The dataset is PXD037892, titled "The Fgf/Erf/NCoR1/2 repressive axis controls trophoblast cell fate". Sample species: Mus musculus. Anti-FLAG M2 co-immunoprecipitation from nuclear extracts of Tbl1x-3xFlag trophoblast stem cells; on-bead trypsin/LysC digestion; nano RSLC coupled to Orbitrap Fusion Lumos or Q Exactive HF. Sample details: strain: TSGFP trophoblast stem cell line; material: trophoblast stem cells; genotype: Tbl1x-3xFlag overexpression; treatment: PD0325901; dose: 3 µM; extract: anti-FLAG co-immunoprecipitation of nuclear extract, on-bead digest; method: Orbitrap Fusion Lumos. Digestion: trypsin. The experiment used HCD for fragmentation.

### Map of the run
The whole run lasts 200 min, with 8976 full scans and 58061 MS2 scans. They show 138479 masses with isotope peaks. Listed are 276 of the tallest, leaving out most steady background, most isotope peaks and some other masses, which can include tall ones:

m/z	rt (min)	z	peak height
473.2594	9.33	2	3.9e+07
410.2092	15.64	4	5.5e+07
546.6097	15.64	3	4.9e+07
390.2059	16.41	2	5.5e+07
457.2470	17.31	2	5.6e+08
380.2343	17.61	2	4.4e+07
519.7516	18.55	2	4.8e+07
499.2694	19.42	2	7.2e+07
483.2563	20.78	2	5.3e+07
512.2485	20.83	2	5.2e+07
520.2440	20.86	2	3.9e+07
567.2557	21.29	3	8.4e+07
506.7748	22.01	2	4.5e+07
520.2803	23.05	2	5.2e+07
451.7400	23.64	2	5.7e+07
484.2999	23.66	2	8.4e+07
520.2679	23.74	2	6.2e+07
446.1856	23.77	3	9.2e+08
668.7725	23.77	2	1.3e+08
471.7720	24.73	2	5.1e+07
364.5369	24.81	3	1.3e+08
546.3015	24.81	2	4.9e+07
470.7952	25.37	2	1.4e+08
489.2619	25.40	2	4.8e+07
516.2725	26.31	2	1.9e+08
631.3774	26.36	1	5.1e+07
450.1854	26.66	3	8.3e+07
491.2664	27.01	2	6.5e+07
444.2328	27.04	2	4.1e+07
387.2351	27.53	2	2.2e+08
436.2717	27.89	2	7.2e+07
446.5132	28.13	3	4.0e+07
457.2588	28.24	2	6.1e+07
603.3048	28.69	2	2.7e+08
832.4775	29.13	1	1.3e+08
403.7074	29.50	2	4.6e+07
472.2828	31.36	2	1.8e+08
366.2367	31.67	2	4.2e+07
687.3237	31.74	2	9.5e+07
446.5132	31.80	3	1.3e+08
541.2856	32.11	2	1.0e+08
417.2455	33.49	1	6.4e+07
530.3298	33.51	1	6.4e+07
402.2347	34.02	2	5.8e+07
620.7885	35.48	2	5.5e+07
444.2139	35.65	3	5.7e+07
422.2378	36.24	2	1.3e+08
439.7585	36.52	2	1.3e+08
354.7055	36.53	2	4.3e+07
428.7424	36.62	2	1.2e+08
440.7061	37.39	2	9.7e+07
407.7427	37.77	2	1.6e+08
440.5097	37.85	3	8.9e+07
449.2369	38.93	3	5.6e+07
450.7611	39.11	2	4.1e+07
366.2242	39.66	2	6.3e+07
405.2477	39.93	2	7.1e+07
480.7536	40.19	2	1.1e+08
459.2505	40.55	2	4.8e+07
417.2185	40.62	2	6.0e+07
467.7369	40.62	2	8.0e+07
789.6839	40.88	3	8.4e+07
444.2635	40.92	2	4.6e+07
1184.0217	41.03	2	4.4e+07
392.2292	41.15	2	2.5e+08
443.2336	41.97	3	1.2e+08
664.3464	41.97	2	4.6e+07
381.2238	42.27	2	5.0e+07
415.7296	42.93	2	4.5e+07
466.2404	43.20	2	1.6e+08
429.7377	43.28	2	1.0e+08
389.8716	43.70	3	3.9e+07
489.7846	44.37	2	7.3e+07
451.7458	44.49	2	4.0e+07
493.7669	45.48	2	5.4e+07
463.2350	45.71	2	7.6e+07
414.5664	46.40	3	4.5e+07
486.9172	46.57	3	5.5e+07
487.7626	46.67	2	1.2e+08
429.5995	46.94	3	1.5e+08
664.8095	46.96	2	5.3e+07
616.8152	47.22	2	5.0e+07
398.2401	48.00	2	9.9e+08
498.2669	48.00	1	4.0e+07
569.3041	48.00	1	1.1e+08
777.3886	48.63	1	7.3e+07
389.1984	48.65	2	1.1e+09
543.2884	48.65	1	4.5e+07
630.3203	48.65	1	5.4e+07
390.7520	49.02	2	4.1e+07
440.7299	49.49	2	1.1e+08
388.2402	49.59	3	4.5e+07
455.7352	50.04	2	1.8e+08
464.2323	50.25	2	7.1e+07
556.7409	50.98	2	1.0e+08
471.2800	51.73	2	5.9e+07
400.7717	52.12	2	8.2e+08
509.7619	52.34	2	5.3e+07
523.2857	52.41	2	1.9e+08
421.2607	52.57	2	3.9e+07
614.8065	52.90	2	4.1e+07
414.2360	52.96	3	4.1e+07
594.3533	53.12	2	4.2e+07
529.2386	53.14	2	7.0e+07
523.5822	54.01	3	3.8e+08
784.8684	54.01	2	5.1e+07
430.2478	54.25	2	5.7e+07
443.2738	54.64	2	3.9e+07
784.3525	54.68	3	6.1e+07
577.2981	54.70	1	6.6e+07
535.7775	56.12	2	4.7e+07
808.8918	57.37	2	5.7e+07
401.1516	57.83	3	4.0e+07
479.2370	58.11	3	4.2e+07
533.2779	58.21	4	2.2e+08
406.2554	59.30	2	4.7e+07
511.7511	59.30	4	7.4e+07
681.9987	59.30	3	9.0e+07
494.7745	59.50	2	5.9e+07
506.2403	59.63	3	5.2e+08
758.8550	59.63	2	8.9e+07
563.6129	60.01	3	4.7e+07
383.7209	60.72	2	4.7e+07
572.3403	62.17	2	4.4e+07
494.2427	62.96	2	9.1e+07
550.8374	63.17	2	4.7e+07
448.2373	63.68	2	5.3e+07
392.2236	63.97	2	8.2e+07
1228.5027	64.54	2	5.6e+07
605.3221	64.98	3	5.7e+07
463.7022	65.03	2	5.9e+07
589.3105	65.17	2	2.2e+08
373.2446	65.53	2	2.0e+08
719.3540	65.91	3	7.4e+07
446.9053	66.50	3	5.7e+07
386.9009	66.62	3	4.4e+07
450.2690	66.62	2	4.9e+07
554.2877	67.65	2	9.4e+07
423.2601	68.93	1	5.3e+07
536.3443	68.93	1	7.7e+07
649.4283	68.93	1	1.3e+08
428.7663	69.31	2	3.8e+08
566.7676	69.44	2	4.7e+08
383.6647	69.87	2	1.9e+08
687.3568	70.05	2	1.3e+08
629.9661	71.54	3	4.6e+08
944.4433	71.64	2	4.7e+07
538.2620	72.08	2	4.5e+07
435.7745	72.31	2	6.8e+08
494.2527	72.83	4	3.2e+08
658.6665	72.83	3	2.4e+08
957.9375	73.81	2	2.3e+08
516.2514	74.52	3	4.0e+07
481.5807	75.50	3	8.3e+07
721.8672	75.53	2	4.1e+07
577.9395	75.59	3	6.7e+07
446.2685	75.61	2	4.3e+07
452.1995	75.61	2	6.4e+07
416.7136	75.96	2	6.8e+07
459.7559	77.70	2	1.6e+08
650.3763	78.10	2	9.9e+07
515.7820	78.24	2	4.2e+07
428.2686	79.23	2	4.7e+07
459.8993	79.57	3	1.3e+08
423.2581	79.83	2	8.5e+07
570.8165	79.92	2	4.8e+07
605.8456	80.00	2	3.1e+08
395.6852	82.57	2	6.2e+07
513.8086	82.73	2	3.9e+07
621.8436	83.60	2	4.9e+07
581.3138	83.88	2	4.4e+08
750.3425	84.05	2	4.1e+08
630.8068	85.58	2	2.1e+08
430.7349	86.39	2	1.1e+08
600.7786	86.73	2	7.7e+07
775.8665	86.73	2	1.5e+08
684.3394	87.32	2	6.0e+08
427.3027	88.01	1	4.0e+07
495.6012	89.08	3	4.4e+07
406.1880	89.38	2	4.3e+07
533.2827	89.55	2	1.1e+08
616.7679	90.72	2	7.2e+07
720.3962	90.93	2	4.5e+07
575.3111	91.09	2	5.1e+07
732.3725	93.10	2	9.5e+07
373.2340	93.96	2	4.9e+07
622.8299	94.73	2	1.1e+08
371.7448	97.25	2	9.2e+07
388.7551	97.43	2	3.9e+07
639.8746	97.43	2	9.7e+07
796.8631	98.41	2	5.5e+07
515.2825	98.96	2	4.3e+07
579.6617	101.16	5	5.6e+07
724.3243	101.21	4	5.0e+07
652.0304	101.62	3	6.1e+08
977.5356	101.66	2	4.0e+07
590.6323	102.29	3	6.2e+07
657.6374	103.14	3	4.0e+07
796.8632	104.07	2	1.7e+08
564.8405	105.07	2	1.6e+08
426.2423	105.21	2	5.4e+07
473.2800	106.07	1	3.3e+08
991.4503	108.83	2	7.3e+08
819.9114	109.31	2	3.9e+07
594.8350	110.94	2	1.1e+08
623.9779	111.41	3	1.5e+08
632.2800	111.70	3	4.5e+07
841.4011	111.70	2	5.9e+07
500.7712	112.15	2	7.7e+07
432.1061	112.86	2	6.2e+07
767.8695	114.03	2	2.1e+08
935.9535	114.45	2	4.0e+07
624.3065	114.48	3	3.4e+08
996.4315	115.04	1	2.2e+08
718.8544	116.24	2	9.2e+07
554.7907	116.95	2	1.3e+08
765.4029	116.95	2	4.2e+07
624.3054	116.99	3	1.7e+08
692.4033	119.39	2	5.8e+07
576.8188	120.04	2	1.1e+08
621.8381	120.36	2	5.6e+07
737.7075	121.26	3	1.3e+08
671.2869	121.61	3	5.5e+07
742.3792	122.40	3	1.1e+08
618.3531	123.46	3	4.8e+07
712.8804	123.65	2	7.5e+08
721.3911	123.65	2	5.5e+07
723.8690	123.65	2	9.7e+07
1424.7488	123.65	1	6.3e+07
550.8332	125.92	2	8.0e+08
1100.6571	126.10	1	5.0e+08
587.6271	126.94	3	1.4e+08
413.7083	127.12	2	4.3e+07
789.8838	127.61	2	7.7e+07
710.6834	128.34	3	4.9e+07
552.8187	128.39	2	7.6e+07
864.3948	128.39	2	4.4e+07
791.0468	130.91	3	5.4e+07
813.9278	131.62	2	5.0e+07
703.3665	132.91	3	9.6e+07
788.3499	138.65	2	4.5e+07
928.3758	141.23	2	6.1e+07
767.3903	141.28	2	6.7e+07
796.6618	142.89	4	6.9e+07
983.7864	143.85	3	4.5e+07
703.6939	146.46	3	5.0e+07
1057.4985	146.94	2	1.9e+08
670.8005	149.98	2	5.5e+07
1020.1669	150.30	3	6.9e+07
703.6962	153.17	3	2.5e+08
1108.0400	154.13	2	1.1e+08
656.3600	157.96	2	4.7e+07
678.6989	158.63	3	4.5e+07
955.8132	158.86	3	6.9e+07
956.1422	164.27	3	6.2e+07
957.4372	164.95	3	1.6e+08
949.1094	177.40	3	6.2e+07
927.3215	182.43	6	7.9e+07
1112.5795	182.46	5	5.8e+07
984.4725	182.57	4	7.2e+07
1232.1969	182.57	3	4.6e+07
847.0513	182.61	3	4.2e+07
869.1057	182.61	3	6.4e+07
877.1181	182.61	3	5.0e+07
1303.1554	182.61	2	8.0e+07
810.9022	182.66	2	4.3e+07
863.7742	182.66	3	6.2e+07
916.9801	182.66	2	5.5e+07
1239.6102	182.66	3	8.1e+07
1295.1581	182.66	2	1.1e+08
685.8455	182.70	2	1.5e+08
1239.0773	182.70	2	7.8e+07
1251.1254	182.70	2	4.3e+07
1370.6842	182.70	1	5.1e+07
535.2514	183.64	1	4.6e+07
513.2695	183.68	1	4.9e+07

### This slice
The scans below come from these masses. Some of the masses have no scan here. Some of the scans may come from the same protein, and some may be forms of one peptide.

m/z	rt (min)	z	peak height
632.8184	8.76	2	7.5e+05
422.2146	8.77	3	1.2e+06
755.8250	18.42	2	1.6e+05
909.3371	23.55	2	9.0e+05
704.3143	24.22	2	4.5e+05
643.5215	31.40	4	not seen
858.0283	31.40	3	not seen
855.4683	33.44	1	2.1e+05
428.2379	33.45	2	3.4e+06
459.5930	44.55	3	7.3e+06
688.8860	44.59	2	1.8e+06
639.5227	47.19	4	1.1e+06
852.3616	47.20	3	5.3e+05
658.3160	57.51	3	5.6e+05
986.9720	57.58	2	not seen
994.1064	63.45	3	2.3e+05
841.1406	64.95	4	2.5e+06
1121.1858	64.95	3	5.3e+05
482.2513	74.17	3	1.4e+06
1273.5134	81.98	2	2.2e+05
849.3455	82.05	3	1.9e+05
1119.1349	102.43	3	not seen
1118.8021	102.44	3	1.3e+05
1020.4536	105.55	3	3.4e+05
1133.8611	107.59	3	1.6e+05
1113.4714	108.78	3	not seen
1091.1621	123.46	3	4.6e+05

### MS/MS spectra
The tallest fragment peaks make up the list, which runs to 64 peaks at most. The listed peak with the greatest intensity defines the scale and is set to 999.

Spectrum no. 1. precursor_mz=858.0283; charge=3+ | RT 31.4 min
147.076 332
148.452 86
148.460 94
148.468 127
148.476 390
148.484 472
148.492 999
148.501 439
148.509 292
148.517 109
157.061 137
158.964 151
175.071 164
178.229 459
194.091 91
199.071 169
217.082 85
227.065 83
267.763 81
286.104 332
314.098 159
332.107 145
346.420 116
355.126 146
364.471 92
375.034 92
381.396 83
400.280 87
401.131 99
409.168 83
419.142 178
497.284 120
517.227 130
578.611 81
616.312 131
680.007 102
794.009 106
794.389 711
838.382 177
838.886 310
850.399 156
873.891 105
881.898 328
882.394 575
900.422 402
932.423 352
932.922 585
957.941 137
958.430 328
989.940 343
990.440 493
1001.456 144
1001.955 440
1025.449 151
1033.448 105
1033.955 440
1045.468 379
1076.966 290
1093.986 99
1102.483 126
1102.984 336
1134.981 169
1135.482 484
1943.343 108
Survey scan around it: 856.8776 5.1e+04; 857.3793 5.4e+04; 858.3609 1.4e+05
Sequences that fit:
* SSEDSSDTSSEDEEDAKRPQM(ox)PK via the M+1 peak (0.85)
Source protein: Treacle protein (Tcof1, O08784)
Peak labels:
y5: 616.312
y14 2+: 838.382
y15 2+: 881.898
y16 2+: 932.423
y17 2+: 989.940
y18 2+: 1033.448
y19 2+: 1076.966
b2: 175.071
b4: 419.142
y16-CH4SO 2+: 900.422
y17-CH4SO 2+: 957.941
y18-CH4SO 2+: 1001.456
b2-H2O: 157.061
b3-H2O: 286.104
b4-H2O: 401.131
a2: 147.076
y14 2+ isotope: 838.886
y15 2+ isotope: 882.394
y16 2+ isotope: 932.922
y17 2+ isotope: 990.440
y18-CH4SO 2+ isotope: 1001.955
y18 2+ isotope: 1033.955

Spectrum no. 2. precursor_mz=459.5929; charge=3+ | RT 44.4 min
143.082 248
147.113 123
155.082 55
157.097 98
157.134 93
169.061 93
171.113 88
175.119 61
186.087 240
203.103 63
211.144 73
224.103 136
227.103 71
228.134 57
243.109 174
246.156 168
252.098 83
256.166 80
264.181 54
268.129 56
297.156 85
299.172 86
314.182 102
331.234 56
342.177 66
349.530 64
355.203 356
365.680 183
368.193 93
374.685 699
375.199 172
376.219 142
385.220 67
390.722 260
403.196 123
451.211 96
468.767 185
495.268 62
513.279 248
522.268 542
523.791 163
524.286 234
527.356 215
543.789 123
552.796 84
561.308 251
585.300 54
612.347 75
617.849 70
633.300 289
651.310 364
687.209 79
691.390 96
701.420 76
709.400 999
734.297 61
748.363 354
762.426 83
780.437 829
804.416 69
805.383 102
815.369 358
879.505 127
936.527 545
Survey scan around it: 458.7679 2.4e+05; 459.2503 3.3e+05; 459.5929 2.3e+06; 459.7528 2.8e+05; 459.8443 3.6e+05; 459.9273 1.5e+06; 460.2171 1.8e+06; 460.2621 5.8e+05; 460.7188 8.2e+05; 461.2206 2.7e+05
Sequences that fit:
* AALGQGVAPVHTQK (0.99)
Source protein: Treacle protein (Tcof1, O08784)
Peak labels:
y1: 147.113
y3: 376.219
y4: 513.279
y5: 612.347
y6: 709.400
y6 2+: 355.203
y7: 780.437
y7 2+: 390.722
y8: 879.505
y9: 936.527
y9 2+: 468.767
y11 2+: 561.308
y12 2+: 617.849
b2: 143.082
b3: 256.166
y4-H2O: 495.268
y6-H2O: 691.390
y7-H2O: 762.426
y10-H2O 2+: 523.791
y10-NH3 2+: 524.286
y11-NH3 2+: 552.796
GV internal: 157.097
LG internal: 171.113
GQ internal: 186.087
GVA internal: 228.134
GQG internal: 243.109
LGQ internal: 299.172
GQGV internal: 342.177
Another precursor seems to contribute: NGPEFEAR, charge 2, m/z 460.22; its peaks: y1 175.119, y2 246.156, y3 375.199, y4 522.268, y5 651.310, y6 748.363, y7 805.383

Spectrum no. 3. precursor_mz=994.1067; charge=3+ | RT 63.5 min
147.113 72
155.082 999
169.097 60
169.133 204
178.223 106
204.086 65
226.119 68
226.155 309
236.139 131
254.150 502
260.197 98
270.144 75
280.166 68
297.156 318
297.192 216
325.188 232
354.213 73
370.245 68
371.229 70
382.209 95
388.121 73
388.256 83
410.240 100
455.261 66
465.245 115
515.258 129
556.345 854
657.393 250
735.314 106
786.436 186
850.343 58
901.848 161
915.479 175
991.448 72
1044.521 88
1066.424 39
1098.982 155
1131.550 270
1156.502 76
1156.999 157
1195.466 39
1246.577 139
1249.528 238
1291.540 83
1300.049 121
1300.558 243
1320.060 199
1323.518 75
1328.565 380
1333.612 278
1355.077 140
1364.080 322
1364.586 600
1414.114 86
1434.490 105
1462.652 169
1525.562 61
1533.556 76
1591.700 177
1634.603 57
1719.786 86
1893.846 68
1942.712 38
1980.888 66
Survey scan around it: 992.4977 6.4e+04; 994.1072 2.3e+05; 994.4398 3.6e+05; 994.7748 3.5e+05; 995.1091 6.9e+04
Sequences that fit:
* GPVAGTGEDSESSSKEESDSEEETPAQIK (0.99)
Source protein: Treacle protein (Tcof1, O08784)
Peak labels:
y1: 147.113
y2: 260.197
y3: 388.256
y5: 556.345
y6: 657.393
y7: 786.436
y8: 915.479
y9: 1044.521
y10: 1131.550
y11: 1246.577
y12: 1333.612
y13: 1462.652
y14: 1591.700
y15: 1719.786
y17: 1893.846
y18: 1980.888
y20 2+: 1098.982
y21 2+: 1156.502
y23 2+: 1249.528
y24 2+: 1300.049
y25 2+: 1328.565
y26 2+: 1364.080
b2: 155.082
b3: 254.150
b4: 325.188
b5: 382.209
y3-H2O: 370.245
y3-NH3: 371.229
y24-NH3 2+: 1291.540
y25-NH3 2+: 1320.060
y26-H2O 2+: 1355.077
b3-H2O: 236.139
b6-H2O: 465.245
a3: 226.155
a4: 297.192
a5: 354.213
PA internal: 169.097
TPA internal: 270.144
PAQ internal: 297.156
PAQI internal: 410.240
y21 2+ isotope: 1156.999
y24 2+ isotope: 1300.558
y26 2+ isotope: 1364.586

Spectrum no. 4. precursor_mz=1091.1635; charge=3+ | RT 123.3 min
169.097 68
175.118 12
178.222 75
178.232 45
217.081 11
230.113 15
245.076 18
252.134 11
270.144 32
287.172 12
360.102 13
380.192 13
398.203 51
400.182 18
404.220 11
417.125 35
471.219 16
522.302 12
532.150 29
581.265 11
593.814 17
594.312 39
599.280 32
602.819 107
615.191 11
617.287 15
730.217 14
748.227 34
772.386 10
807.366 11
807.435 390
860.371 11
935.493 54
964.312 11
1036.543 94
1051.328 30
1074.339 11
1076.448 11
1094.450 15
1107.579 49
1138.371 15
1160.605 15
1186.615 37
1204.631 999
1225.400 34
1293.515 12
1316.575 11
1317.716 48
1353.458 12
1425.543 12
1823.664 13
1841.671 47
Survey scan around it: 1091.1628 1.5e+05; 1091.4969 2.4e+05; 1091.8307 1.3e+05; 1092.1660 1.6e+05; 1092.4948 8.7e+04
Sequences that fit:
* ASGTTAQSSSSESEDGDEDLIPATQPSTYALR (0.90)
Source protein: Treacle protein (Tcof1, O08784)
Peak labels:
y1: 175.118
y4: 522.302
y7: 807.435
y7 2+: 404.220
y8: 935.493
y9: 1036.543
y10: 1107.579
y11: 1204.631
y11 2+: 602.819
y12: 1317.716
b7: 617.287
b12: 1094.450
b15: 1425.543
b19: 1841.671
y11-H2O: 1186.615
y11-H2O 2+: 593.814
y11-NH3 2+: 594.312
b5-H2O: 400.182
b6-H2O: 471.219
b7-H2O: 599.280
b10-H2O: 860.371
b12-H2O: 1076.448
b14-NH3: 1293.515
b19-H2O: 1823.664
PA internal: 169.097
SE internal: 217.081
TQ internal: 230.113
ED internal: 245.076
PAT-H2O internal: 252.134
PAT internal: 270.144
DED internal: 360.102
PATQ internal: 398.203
EDGD internal: 417.125

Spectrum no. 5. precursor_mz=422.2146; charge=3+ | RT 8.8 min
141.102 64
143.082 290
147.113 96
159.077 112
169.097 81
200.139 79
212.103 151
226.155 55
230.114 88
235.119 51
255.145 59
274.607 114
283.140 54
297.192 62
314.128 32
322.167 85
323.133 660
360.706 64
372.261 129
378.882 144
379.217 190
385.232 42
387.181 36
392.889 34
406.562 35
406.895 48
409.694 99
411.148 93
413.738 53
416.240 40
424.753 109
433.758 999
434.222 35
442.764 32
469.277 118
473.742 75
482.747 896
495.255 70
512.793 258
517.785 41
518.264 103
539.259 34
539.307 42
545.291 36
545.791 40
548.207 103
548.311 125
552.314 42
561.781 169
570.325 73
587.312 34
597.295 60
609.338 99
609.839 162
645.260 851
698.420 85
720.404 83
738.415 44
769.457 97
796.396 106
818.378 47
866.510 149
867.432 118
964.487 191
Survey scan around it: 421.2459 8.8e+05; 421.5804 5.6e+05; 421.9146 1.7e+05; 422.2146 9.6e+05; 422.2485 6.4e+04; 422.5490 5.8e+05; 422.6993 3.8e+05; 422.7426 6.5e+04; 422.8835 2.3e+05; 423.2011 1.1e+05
Sequences that fit:
* AASAPAKES(ph)PKK (0.99)
Source protein: Treacle protein (Tcof1, O08784)
Peak labels:
y1: 147.113
y3: 372.261
y4: 539.259
y6: 796.396
y7: 867.432
y7 2+: 434.222
y8: 964.487
y8 2+: 482.747
y9 2+: 518.264
y10 2+: 561.781
y11 2+: 597.295
b2: 143.082
b3: 230.114
y5-H3PO4: 570.325
y6-H3PO4: 698.420
y7-H3PO4: 769.457
y7-H3PO4 2+: 385.232
y8-H3PO4: 866.510
y8-H3PO4 2+: 433.758
y8-H2O 2+: 473.742
y9-H3PO4 2+: 469.277
y10-H3PO4 2+: 512.793
y11-H3PO4 2+: 548.311
b3-H2O: 212.103
b4-H2O: 283.140
AP-CO internal: 141.102
AS internal: 159.077
AP internal: 169.097
AK internal: 200.139
PK internal: 226.155
PAK internal: 297.192

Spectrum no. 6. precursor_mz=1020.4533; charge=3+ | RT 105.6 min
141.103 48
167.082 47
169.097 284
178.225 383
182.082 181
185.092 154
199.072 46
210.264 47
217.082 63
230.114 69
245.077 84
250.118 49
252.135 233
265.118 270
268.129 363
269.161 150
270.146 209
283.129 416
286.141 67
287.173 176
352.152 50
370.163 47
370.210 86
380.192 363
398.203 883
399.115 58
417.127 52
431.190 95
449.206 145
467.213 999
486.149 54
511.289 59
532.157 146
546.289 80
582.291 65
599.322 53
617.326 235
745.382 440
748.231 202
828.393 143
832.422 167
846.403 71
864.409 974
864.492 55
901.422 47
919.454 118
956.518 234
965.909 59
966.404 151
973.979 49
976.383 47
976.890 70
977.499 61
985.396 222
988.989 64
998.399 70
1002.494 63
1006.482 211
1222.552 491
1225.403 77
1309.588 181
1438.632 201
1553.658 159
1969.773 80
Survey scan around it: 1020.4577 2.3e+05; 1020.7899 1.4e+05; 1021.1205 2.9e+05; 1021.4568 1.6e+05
Sequences that fit:
* KASGTTAQSSSSESEDGDEDLIPATQPSTY (0.99)
Source protein: Treacle protein (Tcof1, O08784)
Peak labels:
y1: 182.082
y2: 283.129
y3: 370.163
y4: 467.213
y8: 864.409
y9: 977.499
b3: 287.173
b6: 546.289
b7: 617.326
b8: 745.382
b9: 832.422
b10: 919.454
b11: 1006.482
b13: 1222.552
b14: 1309.588
b15: 1438.632
b16: 1553.658
b20: 1969.773
b20 2+: 985.396
y2-H2O: 265.118
y3-H2O: 352.152
y4-H2O: 449.206
y8-H2O: 846.403
b3-H2O: 269.161
b3-NH3: 270.146
b7-H2O: 599.322
b20-H2O 2+: 976.383
b20-NH3 2+: 976.890
PA-CO internal: 141.103
PS-H2O internal: 167.082
PA internal: 169.097
PS internal: 185.092
SE-H2O internal: 199.072
SE internal: 217.082
TQ internal: 230.114
ED internal: 245.077
PST-H2O internal: 268.129
PST internal: 286.141
PATQ internal: 398.203
EDGD internal: 417.127
PATQPS internal: 582.291

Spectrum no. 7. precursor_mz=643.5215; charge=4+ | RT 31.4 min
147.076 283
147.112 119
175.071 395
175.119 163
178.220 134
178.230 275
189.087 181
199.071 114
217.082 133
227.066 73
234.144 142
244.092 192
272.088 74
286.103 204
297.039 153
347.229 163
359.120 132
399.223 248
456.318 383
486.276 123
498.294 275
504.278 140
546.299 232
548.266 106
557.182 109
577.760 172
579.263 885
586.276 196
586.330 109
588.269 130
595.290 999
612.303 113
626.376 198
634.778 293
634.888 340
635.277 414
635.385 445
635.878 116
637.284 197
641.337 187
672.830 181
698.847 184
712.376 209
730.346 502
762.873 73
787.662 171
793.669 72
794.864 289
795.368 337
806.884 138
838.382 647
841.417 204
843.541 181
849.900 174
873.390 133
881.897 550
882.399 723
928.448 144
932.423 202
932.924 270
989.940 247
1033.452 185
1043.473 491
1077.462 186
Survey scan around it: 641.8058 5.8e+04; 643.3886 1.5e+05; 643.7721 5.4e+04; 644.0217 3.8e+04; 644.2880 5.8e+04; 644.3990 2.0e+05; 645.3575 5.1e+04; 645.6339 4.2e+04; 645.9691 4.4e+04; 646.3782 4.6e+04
Sequences that fit:
* SSEDSSDTSSEDEEDAKRPQM(ox)PK (0.99)
Source protein: Treacle protein (Tcof1, O08784)
Peak labels:
y1: 147.112
y8 2+: 486.276
y11 2+: 672.830
y12 2+: 730.346
y13 2+: 794.864
y14 2+: 838.382
y15 2+: 881.897
y15 3+: 588.269
y16 2+: 932.423
y17 2+: 989.940
y18 2+: 1033.452
b2: 175.071
y13-CH4SO 2+: 762.873
y15-CH4SO 2+: 849.900
y15-NH3 2+: 873.390
b3-H2O: 286.103
a2: 147.076
y13 2+ isotope: 795.368
y15 2+ isotope: 882.399
y16 2+ isotope: 932.924

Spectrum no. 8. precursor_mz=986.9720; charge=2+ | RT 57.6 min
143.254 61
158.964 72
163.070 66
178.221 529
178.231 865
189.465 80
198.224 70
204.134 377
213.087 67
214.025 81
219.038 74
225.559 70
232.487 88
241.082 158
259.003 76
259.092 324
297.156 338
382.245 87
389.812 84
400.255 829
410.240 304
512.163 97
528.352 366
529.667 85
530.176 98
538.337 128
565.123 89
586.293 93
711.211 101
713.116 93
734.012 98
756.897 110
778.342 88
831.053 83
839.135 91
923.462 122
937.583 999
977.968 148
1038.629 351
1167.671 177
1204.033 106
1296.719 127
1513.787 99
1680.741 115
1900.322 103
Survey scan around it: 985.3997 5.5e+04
Sequences that fit:
* EESDSEEETPAQIKPVGK (0.99)
Source protein: Treacle protein (Tcof1, O08784)
Peak labels:
y2: 204.134
y4: 400.255
y5: 528.352
y9: 937.583
y10: 1038.629
y11: 1167.671
y12: 1296.719
y14 2+: 756.897
b2: 259.092
y4-H2O: 382.245
b2-H2O: 241.082
b5-H2O: 530.176
b14-H2O 2+: 778.342
precursor-H2O 2+: 977.968
PAQ internal: 297.156
PAQI internal: 410.240
PAQIK internal: 538.337

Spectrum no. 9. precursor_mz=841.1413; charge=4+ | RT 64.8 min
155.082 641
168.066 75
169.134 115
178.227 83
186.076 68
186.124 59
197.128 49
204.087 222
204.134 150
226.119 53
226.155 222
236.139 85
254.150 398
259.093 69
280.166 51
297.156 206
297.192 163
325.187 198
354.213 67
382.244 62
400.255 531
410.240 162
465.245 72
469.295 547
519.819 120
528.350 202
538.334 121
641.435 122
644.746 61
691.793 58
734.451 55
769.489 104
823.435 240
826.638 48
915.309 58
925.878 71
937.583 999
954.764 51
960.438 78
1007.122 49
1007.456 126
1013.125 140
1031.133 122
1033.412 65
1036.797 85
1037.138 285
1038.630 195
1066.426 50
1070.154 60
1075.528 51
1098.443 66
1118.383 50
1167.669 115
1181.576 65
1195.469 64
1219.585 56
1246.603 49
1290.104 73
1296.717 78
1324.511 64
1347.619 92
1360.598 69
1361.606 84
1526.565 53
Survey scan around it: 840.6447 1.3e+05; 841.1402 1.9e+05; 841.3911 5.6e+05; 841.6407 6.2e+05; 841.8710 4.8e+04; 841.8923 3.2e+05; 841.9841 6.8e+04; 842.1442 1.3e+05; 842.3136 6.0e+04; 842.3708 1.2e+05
Compared with scan 3, the neutral mass is about 381.24 Da heavier. Recurring here: scan 3's b2, b3 and b4. Moved by the same mass: scan 3's y1 to 528.350 (y5 here), y2 to 641.435 (y6 here), y3 to 769.489 (y7 here), y5 to 937.583 (y9 here), y6 to 1038.630 (y10 here).
Sequences that fit:
* GPVAGTGEDSESSSKEESDSEEETPAQIKPVGK (0.90)
Source protein: Treacle protein (Tcof1, O08784)
Peak labels:
y2: 204.134
y4: 400.255
y5: 528.350
y6: 641.435
y7: 769.489
y9: 937.583
y9 2+: 469.295
y10: 1038.630
y10 2+: 519.819
y11: 1167.669
y12: 1296.717
y22 2+: 1181.576
y27 3+: 960.438
y29 3+: 1013.125
y30 3+: 1036.797
b2: 155.082
b3: 254.150
b4: 325.187
b21 2+: 1033.412
y2-H2O: 186.124
y4-H2O: 382.244
b3-H2O: 236.139
b6-H2O: 465.245
a3: 226.155
a4: 297.192
PV-CO internal: 169.134
PV internal: 197.128
EE internal: 259.093
PAQ internal: 297.156
PAQI internal: 410.240
PAQIK internal: 538.334
y30 3+ isotope: 1037.138

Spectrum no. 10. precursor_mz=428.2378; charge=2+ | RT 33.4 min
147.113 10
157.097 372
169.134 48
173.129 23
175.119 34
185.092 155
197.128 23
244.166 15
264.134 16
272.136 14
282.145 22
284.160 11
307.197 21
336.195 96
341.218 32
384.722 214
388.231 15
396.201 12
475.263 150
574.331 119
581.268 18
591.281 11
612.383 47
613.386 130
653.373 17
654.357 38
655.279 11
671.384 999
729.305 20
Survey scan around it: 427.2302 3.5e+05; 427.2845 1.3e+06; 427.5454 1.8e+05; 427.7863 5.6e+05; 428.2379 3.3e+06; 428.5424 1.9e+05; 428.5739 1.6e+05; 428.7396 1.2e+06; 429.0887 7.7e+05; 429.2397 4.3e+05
Sequences that fit:
* SPPVSVNR (0.99)
Source protein: Treacle protein (Tcof1, O08784)
Peak labels:
y1: 175.119
y3: 388.231
y4: 475.263
y5: 574.331
y6: 671.384
y6 2+: 336.195
y7 2+: 384.722
b2: 185.092
b3: 282.145
y2-NH3: 272.136
y6-H2O: 653.373
y6-NH3: 654.357
b3-H2O: 264.134
a2: 157.097
PV-CO internal: 169.134
PV internal: 197.128
PVS internal: 284.160

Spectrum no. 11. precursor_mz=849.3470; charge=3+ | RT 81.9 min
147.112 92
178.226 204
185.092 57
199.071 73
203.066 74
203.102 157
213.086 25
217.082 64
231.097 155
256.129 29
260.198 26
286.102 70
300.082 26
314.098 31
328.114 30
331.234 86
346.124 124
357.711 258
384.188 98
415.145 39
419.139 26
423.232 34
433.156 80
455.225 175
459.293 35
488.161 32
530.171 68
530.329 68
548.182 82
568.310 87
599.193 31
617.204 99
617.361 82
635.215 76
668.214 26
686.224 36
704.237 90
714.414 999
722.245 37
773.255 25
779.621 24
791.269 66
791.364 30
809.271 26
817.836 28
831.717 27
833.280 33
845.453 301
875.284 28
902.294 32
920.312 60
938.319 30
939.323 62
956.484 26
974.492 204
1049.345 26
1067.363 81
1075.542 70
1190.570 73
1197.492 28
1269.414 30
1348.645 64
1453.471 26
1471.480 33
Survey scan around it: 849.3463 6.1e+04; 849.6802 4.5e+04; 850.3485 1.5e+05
Sequences that fit:
* TEDSDSSSEESDSDTEMPSAQAIK (0.99)
Source protein: Treacle protein (Tcof1, O08784)
Peak labels:
y1: 147.112
y2: 260.198
y3: 331.234
y4: 459.293
y5: 530.329
y6: 617.361
y7: 714.414
y7 2+: 357.711
y8: 845.453
y8 2+: 423.232
y9: 974.492
y10: 1075.542
y11: 1190.570
b2: 231.097
b3: 346.124
b4: 433.156
b5: 548.182
b6: 635.215
b7: 722.245
b8: 809.271
b9: 938.319
b10: 1067.363
b12: 1269.414
b14: 1471.480
y9-H2O: 956.484
b2-H2O: 213.086
b3-H2O: 328.114
b4-H2O: 415.145
b5-H2O: 530.171
b6-H2O: 617.204
b7-H2O: 704.237
b8-H2O: 791.269
b9-H2O: 920.312
b10-H2O: 1049.345
b14-H2O: 1453.471
a2: 203.102
PS internal: 185.092
SE-H2O internal: 199.071
DS internal: 203.066
SE internal: 217.082
PSA internal: 256.129
PSAQ internal: 384.188
ESDS internal: 419.139
PSAQA internal: 455.225
PSAQAI internal: 568.310

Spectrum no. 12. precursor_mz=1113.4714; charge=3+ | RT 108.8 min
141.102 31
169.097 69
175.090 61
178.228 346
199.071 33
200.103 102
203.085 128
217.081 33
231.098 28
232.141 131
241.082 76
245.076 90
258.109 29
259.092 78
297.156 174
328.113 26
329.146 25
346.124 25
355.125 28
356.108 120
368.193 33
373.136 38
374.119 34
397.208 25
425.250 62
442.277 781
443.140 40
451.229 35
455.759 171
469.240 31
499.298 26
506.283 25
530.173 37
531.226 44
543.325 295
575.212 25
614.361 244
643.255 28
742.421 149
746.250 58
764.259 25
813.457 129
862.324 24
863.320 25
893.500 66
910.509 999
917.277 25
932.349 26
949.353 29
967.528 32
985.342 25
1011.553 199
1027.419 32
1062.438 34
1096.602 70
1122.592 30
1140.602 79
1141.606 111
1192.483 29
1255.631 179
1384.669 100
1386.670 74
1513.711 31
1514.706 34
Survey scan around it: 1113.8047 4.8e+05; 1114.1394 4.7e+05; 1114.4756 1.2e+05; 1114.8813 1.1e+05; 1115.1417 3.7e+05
Sequences that fit:
* AMAQEDSESLEEDSSSEEEDETPAQATPLGR (0.99)
Source protein: Treacle protein (Tcof1, O08784)
Peak labels:
y2: 232.141
y4: 442.277
y5: 543.325
y6: 614.361
y7: 742.421
y8: 813.457
y9: 910.509
y9 2+: 455.759
y10: 1011.553
y10 2+: 506.283
y11: 1140.602
y12: 1255.631
y13: 1384.669
y14: 1513.711
b2: 203.085
b5: 531.226
b8: 862.324
b9: 949.353
b10: 1062.438
y4-NH3: 425.250
y11-H2O: 1122.592
a2: 175.090
PA-CO internal: 141.102
PA internal: 169.097
SE-H2O internal: 199.071
AQ internal: 200.103
SE internal: 217.081
ET internal: 231.098
EE-H2O internal: 241.082
ED internal: 245.076
QE internal: 258.109
EE internal: 259.092
PAQ internal: 297.156
SEE-H2O internal: 328.113
AQE internal: 329.146
SEE internal: 346.124
QED-H2O internal: 355.125
EED-H2O internal: 356.108
PAQA internal: 368.193
QED internal: 373.136
EED internal: 374.119
PAQAT internal: 469.240
b8 isotope: 863.320
y11 isotope: 1141.606
y14 isotope: 1514.706

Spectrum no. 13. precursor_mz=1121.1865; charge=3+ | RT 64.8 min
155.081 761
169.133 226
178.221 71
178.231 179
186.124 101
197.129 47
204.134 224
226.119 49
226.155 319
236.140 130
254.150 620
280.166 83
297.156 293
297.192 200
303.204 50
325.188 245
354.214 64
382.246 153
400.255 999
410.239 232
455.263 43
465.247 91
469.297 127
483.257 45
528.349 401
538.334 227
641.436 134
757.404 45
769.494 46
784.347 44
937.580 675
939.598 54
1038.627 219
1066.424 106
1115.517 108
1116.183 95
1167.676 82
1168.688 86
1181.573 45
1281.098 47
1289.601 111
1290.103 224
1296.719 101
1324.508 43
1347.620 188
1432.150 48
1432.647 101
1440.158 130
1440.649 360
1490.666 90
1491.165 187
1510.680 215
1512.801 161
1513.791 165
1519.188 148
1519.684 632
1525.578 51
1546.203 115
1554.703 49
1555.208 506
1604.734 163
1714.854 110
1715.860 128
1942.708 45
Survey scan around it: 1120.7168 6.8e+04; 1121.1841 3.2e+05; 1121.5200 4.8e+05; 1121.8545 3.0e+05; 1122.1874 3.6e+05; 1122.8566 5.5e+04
Same neutral mass as scan 9, in a different charge state and at about the same time. Shared peaks include that scan's y6, y7, y9, y9 2+, y10, y11, y12 and y22 2+.
Sequences that fit:
* GPVAGTGEDSESSSKEESDSEEETPAQIKPVGK (0.99)
Source protein: Treacle protein (Tcof1, O08784)
Peak labels:
y2: 204.134
y3: 303.204
y4: 400.255
y5: 528.349
y6: 641.436
y7: 769.494
y9: 937.580
y9 2+: 469.297
y10: 1038.627
y11: 1167.676
y12: 1296.719
y14: 1512.801
y16: 1714.854
y22 2+: 1181.573
y24 2+: 1289.601
y27 2+: 1440.158
y28 2+: 1490.666
y29 2+: 1519.188
y30 2+: 1554.703
b2: 155.081
b3: 254.150
b4: 325.188
b6: 483.257
b9: 784.347
y2-H2O: 186.124
y4-H2O: 382.246
y24-NH3 2+: 1281.098
y29-NH3 2+: 1510.680
y30-NH3 2+: 1546.203
b3-H2O: 236.140
b6-H2O: 465.247
a3: 226.155
a4: 297.192
a6: 455.263
precursor-NH3 3+: 1115.517
PV-CO internal: 169.133
PV internal: 197.129
PAQ internal: 297.156
PAQI internal: 410.239
PAQIK internal: 538.334
y11 isotope: 1168.688
y24 2+ isotope: 1290.103
y27 2+ isotope: 1440.649
y28 2+ isotope: 1491.165
y16 isotope: 1715.860

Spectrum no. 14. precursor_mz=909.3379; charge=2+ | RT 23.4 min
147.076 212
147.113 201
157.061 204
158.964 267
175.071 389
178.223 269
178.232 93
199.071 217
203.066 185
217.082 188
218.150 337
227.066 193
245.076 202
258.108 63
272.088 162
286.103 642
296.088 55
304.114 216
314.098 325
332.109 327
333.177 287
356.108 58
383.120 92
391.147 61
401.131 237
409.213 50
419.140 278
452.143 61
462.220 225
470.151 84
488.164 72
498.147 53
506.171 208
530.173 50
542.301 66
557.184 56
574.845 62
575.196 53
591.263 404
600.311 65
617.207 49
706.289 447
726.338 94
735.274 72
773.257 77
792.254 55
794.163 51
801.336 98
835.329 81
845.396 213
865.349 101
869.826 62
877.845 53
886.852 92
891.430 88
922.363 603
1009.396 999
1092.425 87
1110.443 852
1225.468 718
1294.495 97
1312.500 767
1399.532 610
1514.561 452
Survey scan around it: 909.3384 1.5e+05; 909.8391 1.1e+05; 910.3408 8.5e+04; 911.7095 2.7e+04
Sequences that fit:
* SSEDSSDTSSEDEEDAK (0.99)
Source protein: Treacle protein (Tcof1, O08784)
Peak labels:
y1: 147.113
y2: 218.150
y3: 333.177
y4: 462.220
y5: 591.263
y6: 706.289
y7: 835.329
y8: 922.363
y9: 1009.396
y10: 1110.443
y11: 1225.468
y12: 1312.500
y13: 1399.532
y14: 1514.561
b2: 175.071
b3: 304.114
b4: 419.140
b5: 506.171
y10-H2O: 1092.425
y12-H2O: 1294.495
b2-H2O: 157.061
b3-H2O: 286.103
b4-H2O: 401.131
b5-H2O: 488.164
b6-H2O: 575.196
a2: 147.076
a4: 391.147
SE-H2O internal: 199.071
DS internal: 203.066
SE internal: 217.082
ED-H2O internal: 227.066
ED internal: 245.076
SED-H2O internal: 314.098
SED internal: 332.109

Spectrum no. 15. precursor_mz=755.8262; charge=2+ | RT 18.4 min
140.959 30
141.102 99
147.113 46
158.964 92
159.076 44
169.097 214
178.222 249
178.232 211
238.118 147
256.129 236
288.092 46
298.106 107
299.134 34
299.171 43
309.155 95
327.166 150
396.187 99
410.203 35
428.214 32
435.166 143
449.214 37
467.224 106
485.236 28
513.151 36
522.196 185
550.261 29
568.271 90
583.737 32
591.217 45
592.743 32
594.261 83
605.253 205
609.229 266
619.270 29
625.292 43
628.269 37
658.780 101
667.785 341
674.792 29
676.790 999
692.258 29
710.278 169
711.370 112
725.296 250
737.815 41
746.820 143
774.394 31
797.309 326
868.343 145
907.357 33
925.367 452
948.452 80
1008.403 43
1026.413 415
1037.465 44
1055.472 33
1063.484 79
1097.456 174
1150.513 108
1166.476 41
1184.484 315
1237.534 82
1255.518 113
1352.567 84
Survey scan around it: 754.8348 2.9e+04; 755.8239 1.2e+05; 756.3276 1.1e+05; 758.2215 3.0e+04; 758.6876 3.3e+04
Sequences that fit:
* GTPASATGASTSSHC(triox)K (0.90)
Source protein: Treacle protein (Tcof1, O08784)
Peak labels:
y1: 147.113
y2: 298.106
y3: 435.166
y4: 522.196
y5: 609.229
y6: 710.278
y7: 797.309
y8: 868.343
y9: 925.367
y10: 1026.413
y11: 1097.456
y12: 1184.484
y12 2+: 592.743
y13: 1255.518
y13 2+: 628.269
y14: 1352.567
y14 2+: 676.790
b2: 159.076
b3: 256.129
b4: 327.166
b6: 485.236
y5-H2O: 591.217
y9-H2O: 907.357
y10-H2O: 1008.403
y12-H2O: 1166.476
y12-H2O 2+: 583.737
y14-H2O 2+: 667.785
b3-H2O: 238.118
b4-H2O: 309.155
b5-H2O: 396.187
b6-H2O: 467.224
b7-H2O: 568.271
b8-H2O: 625.292
a4: 299.171
precursor-H2O 2+: 746.820
PA-CO internal: 141.102
PA internal: 169.097
PASAT internal: 428.214

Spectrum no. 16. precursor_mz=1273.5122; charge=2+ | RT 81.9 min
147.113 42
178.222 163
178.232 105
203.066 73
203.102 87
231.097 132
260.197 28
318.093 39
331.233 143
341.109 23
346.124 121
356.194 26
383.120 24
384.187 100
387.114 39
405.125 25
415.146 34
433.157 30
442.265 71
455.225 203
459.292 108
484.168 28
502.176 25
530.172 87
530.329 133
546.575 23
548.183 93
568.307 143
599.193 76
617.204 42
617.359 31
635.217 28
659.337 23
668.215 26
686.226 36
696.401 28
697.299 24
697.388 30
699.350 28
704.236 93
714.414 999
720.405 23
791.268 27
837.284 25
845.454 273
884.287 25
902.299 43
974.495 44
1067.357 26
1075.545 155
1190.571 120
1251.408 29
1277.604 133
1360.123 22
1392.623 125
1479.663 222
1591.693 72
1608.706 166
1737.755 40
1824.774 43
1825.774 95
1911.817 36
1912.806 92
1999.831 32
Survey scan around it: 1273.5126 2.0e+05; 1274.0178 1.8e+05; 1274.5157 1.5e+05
Same neutral mass as scan 11, at another charge and at about the same time. Shared peaks include scan 11's y4, y5, y6, y7, y8, y9, y10 and y11.
Sequences that fit:
* TEDSDSSSEESDSDTEMPSAQAIK (0.99)
Source protein: Treacle protein (Tcof1, O08784)
Peak labels:
y1: 147.113
y2: 260.197
y3: 331.233
y4: 459.292
y5: 530.329
y6: 617.359
y7: 714.414
y8: 845.454
y9: 974.495
y10: 1075.545
y11: 1190.571
y12: 1277.604
y13: 1392.623
y14: 1479.663
y15: 1608.706
y16: 1737.755
y17: 1824.774
y18: 1911.817
b2: 231.097
b3: 346.124
b4: 433.157
b5: 548.183
b6: 635.217
b10: 1067.357
y4-NH3: 442.265
y7-H2O: 696.401
y7-NH3: 697.388
b4-H2O: 415.146
b5-H2O: 530.172
b6-H2O: 617.204
b7-H2O: 704.236
b8-H2O: 791.268
b12-H2O: 1251.408
a2: 203.102
DS internal: 203.066
DSD internal: 318.093
PSAQ internal: 384.187
DSDS internal: 405.125
PSAQA internal: 455.225
PSAQAI internal: 568.307

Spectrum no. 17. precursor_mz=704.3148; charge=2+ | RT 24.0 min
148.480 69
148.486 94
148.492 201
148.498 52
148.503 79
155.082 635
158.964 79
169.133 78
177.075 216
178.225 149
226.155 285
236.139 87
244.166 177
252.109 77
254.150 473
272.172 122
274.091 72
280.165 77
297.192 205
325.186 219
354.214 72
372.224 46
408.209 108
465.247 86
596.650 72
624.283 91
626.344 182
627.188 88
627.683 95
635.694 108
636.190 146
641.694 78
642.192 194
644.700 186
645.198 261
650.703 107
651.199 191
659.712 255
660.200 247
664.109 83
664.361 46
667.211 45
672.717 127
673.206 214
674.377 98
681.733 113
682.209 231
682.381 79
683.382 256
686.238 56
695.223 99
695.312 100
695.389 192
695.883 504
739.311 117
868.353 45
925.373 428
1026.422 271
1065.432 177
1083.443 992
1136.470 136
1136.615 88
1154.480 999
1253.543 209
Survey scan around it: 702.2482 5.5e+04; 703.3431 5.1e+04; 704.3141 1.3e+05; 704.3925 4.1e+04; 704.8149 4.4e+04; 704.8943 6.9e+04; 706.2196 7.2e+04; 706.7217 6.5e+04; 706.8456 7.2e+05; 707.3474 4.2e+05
Relative to scan 3, the neutral mass is about 1572.68 Da lighter. Recurring here: scan 3's b2, b3 and b4. Shifted by that mass: scan 3's y18 to 408.209 (y4 here).
Sequences that fit:
* GPVAGTGEDSESSSK (0.99)
Source protein: Treacle protein (Tcof1, O08784)
Peak labels:
y4: 408.209
y6: 624.283
y7: 739.311
y8: 868.353
y9: 925.373
y10: 1026.422
y11: 1083.443
y12: 1154.480
y13: 1253.543
b2: 155.082
b3: 254.150
b4: 325.186
y11-H2O: 1065.432
y12-H2O: 1136.470
b3-H2O: 236.139
b6-H2O: 465.247
a3: 226.155
a4: 297.192
precursor-H2O 2+: 695.312

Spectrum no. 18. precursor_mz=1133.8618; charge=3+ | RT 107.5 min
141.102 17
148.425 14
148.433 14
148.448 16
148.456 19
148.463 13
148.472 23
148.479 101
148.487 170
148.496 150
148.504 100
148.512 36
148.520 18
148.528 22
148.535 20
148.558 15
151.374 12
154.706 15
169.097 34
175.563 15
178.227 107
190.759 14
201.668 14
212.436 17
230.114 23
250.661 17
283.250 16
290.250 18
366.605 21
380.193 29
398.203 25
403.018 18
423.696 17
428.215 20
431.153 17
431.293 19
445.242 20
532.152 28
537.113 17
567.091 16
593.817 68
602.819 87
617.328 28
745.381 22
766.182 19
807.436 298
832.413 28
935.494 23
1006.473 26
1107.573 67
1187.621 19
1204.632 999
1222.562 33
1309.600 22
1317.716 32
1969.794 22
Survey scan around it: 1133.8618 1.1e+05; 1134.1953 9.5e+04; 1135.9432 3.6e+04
Against scan 4, the neutral mass is about 128.09 Da heavier. Recurring here: scan 4's y7, y8, y10, y11, y11 2+ and y12. Moved by the same mass: scan 4's b7 to 745.381 (b8 here), b12 to 1222.562 (b13 here), b19 to 1969.794 (b20 here).
Sequences that fit:
* KASGTTAQSSSSESEDGDEDLIPATQPSTYALR (0.90)
Source protein: Treacle protein (Tcof1, O08784)
Peak labels:
y7: 807.436
y8: 935.494
y10: 1107.573
y11: 1204.632
y11 2+: 602.819
y12: 1317.716
b5: 445.242
b7: 617.328
b8: 745.381
b9: 832.413
b11: 1006.473
b13: 1222.562
b14: 1309.600
b20: 1969.794
y11-NH3: 1187.621
y11-H2O 2+: 593.817
b5-NH3: 428.215
PA-CO internal: 141.102
PA internal: 169.097
TQ internal: 230.114
PATQ internal: 398.203

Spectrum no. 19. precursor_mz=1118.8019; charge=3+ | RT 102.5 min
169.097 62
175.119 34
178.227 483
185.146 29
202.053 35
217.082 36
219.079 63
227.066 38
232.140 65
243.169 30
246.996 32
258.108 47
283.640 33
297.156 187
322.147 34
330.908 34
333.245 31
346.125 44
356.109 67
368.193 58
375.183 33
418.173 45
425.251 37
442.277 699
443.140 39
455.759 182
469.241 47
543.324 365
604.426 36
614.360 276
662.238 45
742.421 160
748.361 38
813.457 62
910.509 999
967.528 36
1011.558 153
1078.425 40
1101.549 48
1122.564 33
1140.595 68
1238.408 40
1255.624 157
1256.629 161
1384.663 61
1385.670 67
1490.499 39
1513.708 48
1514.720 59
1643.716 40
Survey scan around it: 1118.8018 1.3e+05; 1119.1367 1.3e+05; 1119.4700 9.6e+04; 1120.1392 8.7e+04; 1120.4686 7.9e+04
Against scan 12, this peptide measures about 15.99 Da heavier. Recurring here: scan 12's y8, y9, y9 2+, y10, y11, y12, y13 and y14. Moved by the same mass: scan 12's b2 to 219.079, b10 to 1078.425.
Sequences that fit:
* AM(ox)AQEDSESLEEDSSSEEEDETPAQATPLGR (0.99)
Source protein: Treacle protein (Tcof1, O08784)
Peak labels:
y1: 175.119
y2: 232.140
y4: 442.277
y5: 543.324
y6: 614.360
y7: 742.421
y8: 813.457
y9: 910.509
y9 2+: 455.759
y10: 1011.558
y11: 1140.595
y12: 1255.624
y13: 1384.663
y14: 1513.708
b2: 219.079
b4: 418.173
b6: 662.238
b10: 1078.425
y4-NH3: 425.251
y14-H2O 2+: 748.361
PA internal: 169.097
SE internal: 217.082
QE internal: 258.108
PAQ internal: 297.156
SEE internal: 346.125
PAQA internal: 368.193
PAQAT internal: 469.241
y12 isotope: 1256.629
y13 isotope: 1385.670
y14 isotope: 1514.720

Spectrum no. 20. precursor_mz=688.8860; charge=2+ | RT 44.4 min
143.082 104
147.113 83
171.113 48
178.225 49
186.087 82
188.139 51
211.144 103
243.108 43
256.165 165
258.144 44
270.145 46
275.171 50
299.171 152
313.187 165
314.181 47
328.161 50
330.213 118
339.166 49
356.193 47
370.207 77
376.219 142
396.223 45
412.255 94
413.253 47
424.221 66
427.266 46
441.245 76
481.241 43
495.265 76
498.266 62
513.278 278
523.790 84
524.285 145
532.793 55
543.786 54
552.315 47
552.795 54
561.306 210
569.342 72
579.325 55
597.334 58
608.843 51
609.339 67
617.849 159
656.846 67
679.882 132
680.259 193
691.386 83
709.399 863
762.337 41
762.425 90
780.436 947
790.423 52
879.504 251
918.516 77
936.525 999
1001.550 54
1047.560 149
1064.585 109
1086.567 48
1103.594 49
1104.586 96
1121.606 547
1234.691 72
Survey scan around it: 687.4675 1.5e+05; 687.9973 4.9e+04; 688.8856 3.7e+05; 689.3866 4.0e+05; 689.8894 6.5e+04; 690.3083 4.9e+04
Same neutral mass as scan 2, in a different charge state and at about the same time. Recurring here: that scan's y3, y4, y6, y7, y8, y9, y11 2+ and y12 2+.
Sequences that fit:
* AALGQGVAPVHTQK (0.99)
Source protein: Treacle protein (Tcof1, O08784)
Peak labels:
y1: 147.113
y2: 275.171
y3: 376.219
y4: 513.278
y6: 709.399
y7: 780.436
y8: 879.504
y9: 936.525
y10: 1064.585
y10 2+: 532.793
y11: 1121.606
y11 2+: 561.306
y12: 1234.691
y12 2+: 617.849
b2: 143.082
b3: 256.165
b4: 313.187
b5: 441.245
b6: 498.266
b7: 597.334
b11: 1001.550
y2-NH3: 258.144
y4-H2O: 495.265
y6-H2O: 691.386
y7-H2O: 762.425
y9-H2O: 918.516
y10-NH3: 1047.560
y10-H2O 2+: 523.790
y10-NH3 2+: 524.285
y11-H2O: 1103.594
y11-NH3: 1104.586
y11-NH3 2+: 552.795
y12-H2O 2+: 608.843
y12-NH3 2+: 609.339
b5-NH3: 424.221
b6-NH3: 481.241
b7-H2O: 579.325
a5: 413.253
a7: 569.342
precursor-H2O 2+: 679.882
LG internal: 171.113
GQ internal: 186.087
GQG internal: 243.108
LGQ internal: 299.171
LGQG internal: 356.193
ALGQ internal: 370.207

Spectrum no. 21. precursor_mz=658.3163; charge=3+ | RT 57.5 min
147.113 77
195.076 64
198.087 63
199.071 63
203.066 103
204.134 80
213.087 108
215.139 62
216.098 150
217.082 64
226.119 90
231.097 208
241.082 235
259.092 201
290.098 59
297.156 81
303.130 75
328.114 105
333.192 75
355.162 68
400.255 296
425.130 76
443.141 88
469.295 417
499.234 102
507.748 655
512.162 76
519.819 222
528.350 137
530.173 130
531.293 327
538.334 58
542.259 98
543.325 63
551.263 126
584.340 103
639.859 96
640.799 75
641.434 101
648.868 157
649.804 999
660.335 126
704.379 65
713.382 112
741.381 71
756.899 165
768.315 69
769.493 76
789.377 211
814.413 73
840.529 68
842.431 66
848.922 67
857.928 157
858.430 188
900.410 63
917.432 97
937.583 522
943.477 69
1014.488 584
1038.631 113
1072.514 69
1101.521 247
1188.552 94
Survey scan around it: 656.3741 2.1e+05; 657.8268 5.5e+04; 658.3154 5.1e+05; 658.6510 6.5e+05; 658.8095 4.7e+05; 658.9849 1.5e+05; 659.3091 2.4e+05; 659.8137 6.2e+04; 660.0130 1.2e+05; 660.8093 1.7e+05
Same neutral mass as scan 8, at another charge and at about the same time. The peaks in common include scan 8's b2, y2, y4, y5, y9, y10 and y14 2+.
Sequences that fit:
* EESDSEEETPAQIKPVGK (0.99)
Source protein: Treacle protein (Tcof1, O08784)
Peak labels:
y1: 147.113
y2: 204.134
y4: 400.255
y5: 528.350
y6: 641.434
y7: 769.493
y8: 840.529
y9: 937.583
y9 2+: 469.295
y10: 1038.631
y10 2+: 519.819
y11 2+: 584.340
y12 2+: 648.868
y13 2+: 713.382
y14 2+: 756.899
y15 2+: 814.413
y16 2+: 857.928
b2: 259.092
y12-H2O 2+: 639.859
y13-H2O 2+: 704.379
y16-H2O 2+: 848.922
b2-H2O: 241.082
b3-H2O: 328.114
b4-H2O: 443.141
b5-H2O: 530.173
a2: 231.097
ES-H2O internal: 199.071
SD internal: 203.066
ES internal: 217.082
SDS internal: 290.098
PAQ internal: 297.156
PAQIK internal: 538.334
y16 2+ isotope: 858.430
Another precursor seems to contribute: QSSPQEEPTWK, charge 2, m/z 658.81; its peaks: b2 216.098, b3 303.130, y2 333.192, y4 531.293, y5 660.335, y6 789.377, y7 917.432, y8 1014.488, y9 1101.521, y10 1188.552

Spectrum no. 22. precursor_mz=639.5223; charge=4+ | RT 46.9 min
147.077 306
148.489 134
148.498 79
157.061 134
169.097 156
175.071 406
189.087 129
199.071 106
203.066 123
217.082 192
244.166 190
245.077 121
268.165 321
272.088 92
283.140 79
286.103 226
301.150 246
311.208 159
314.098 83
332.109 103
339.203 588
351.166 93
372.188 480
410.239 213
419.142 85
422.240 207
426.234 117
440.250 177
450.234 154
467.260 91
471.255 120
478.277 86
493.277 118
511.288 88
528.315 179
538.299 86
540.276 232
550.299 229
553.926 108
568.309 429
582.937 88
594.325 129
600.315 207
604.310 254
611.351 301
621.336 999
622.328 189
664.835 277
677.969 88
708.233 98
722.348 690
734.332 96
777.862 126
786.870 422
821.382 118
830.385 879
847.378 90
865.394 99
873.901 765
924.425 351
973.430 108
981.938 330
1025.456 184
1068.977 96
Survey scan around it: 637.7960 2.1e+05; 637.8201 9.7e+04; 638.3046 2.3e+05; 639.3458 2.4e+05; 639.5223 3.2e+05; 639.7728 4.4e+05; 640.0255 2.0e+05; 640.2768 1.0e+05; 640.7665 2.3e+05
Compared with scan 7, this peptide measures about 16.00 Da lighter. The peaks in common include scan 7's b2. Shifted by that mass, divided by the ion's charge: that scan's y8 2+ to 478.277, y11 2+ to 664.835, y12 2+ to 722.348, y13 2+ to 786.870, y14 2+ to 830.385.
Sequences that fit:
* SSEDSSDTSSEDEEDAKRPQMPK (0.99)
Source protein: Treacle protein (Tcof1, O08784)
Peak labels:
y2: 244.166
y5: 600.315
y8 2+: 478.277
y11 2+: 664.835
y12 2+: 722.348
y13 2+: 786.870
y14 2+: 830.385
y14 3+: 553.926
y15 2+: 873.901
y15 3+: 582.937
y16 2+: 924.425
y17 2+: 981.938
y18 2+: 1025.456
y19 2+: 1068.977
b2: 175.071
b4: 419.142
b7: 708.233
y13-H2O 2+: 777.862
y14-H2O 2+: 821.382
y15-NH3 2+: 865.394
y17-NH3 2+: 973.430
b2-H2O: 157.061
b3-H2O: 286.103
a2: 147.077
TS internal: 189.087
SE-H2O internal: 199.071
DS internal: 203.066
SE internal: 217.082
ED internal: 245.077
SED-H2O internal: 314.098
SED internal: 332.109

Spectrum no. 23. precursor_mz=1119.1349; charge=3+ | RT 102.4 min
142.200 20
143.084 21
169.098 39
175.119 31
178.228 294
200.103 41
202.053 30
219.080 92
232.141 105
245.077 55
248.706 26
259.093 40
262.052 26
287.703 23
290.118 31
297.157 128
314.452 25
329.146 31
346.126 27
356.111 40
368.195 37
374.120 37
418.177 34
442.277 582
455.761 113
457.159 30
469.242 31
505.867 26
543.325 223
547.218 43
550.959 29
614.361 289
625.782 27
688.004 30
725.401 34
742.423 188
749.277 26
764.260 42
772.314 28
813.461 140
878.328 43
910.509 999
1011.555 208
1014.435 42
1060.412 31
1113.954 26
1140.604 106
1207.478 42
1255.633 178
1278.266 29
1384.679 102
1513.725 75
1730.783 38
Sequences that fit:
* AM(ox)AQEDSESLEEDSSSEEEDETPAQATPLGR via the M+1 peak (0.99)
Source protein: Treacle protein (Tcof1, O08784)
Peak labels:
y1: 175.119
y2: 232.141
y4: 442.277
y5: 543.325
y6: 614.361
y7: 742.423
y8: 813.461
y9: 910.509
y9 2+: 455.761
y10: 1011.555
y11: 1140.604
y12: 1255.633
y13: 1384.679
y14: 1513.725
b2: 219.080
b3: 290.118
b4: 418.177
b5: 547.218
b7: 749.277
b8: 878.328
b11: 1207.478
y7-NH3: 725.401
b10-CH4SO: 1014.435
b10-H2O: 1060.412
PA internal: 169.098
AQ internal: 200.103
ED internal: 245.077
EE internal: 259.093
PAQ internal: 297.157
AQE internal: 329.146
SEE internal: 346.126
EED-H2O internal: 356.111
PAQA internal: 368.195
EED internal: 374.120
PAQAT internal: 469.242

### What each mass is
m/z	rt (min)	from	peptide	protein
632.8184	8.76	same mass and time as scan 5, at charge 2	AASAPAKES(ph)PKK	Tcof1
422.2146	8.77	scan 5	AASAPAKES(ph)PKK	Tcof1
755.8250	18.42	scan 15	GTPASATGASTSSHC(triox)K	Tcof1
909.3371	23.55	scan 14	SSEDSSDTSSEDEEDAK	Tcof1
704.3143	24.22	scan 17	GPVAGTGEDSESSSK	Tcof1
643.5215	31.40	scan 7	SSEDSSDTSSEDEEDAKRPQM(ox)PK	Tcof1
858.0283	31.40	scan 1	SSEDSSDTSSEDEEDAKRPQM(ox)PK via the M+1 peak	Tcof1
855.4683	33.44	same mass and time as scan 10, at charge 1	SPPVSVNR	Tcof1
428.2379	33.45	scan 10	SPPVSVNR	Tcof1
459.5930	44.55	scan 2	AALGQGVAPVHTQK	Tcof1
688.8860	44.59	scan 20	AALGQGVAPVHTQK	Tcof1
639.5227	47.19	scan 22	SSEDSSDTSSEDEEDAKRPQMPK	Tcof1
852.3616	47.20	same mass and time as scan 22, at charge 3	SSEDSSDTSSEDEEDAKRPQMPK	Tcof1
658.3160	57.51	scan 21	EESDSEEETPAQIKPVGK	Tcof1
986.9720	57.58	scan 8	EESDSEEETPAQIKPVGK	Tcof1
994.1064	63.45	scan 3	GPVAGTGEDSESSSKEESDSEEETPAQIK	Tcof1
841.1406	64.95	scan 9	GPVAGTGEDSESSSKEESDSEEETPAQIKPVGK	Tcof1
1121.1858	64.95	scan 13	GPVAGTGEDSESSSKEESDSEEETPAQIKPVGK	Tcof1
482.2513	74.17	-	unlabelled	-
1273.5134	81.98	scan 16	TEDSDSSSEESDSDTEMPSAQAIK	Tcof1
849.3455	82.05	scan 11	TEDSDSSSEESDSDTEMPSAQAIK	Tcof1
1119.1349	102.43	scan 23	AM(ox)AQEDSESLEEDSSSEEEDETPAQATPLGR via the M+1 peak	Tcof1
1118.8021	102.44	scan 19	AM(ox)AQEDSESLEEDSSSEEEDETPAQATPLGR	Tcof1
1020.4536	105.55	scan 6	KASGTTAQSSSSESEDGDEDLIPATQPSTY	Tcof1
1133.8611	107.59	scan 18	KASGTTAQSSSSESEDGDEDLIPATQPSTYALR	Tcof1
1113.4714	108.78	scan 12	AMAQEDSESLEEDSSSEEEDETPAQATPLGR	Tcof1
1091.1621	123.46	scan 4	ASGTTAQSSSSESEDGDEDLIPATQPSTYALR	Tcof1

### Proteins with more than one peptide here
- Scans 1, 2, 3, 4, 5, 6, 7, 8, 9, 10, 11, 12, 13, 14, 15, 16, 17, 18, 19, 20, 21, 22 and 23: 15 peptides of Treacle protein (Tcof1, O08784). These scans cover residues 566-581, 636-649, 656-686, 748-780, 786-797, 819-850, 872-904 and 989-1011 of its 1320 residues.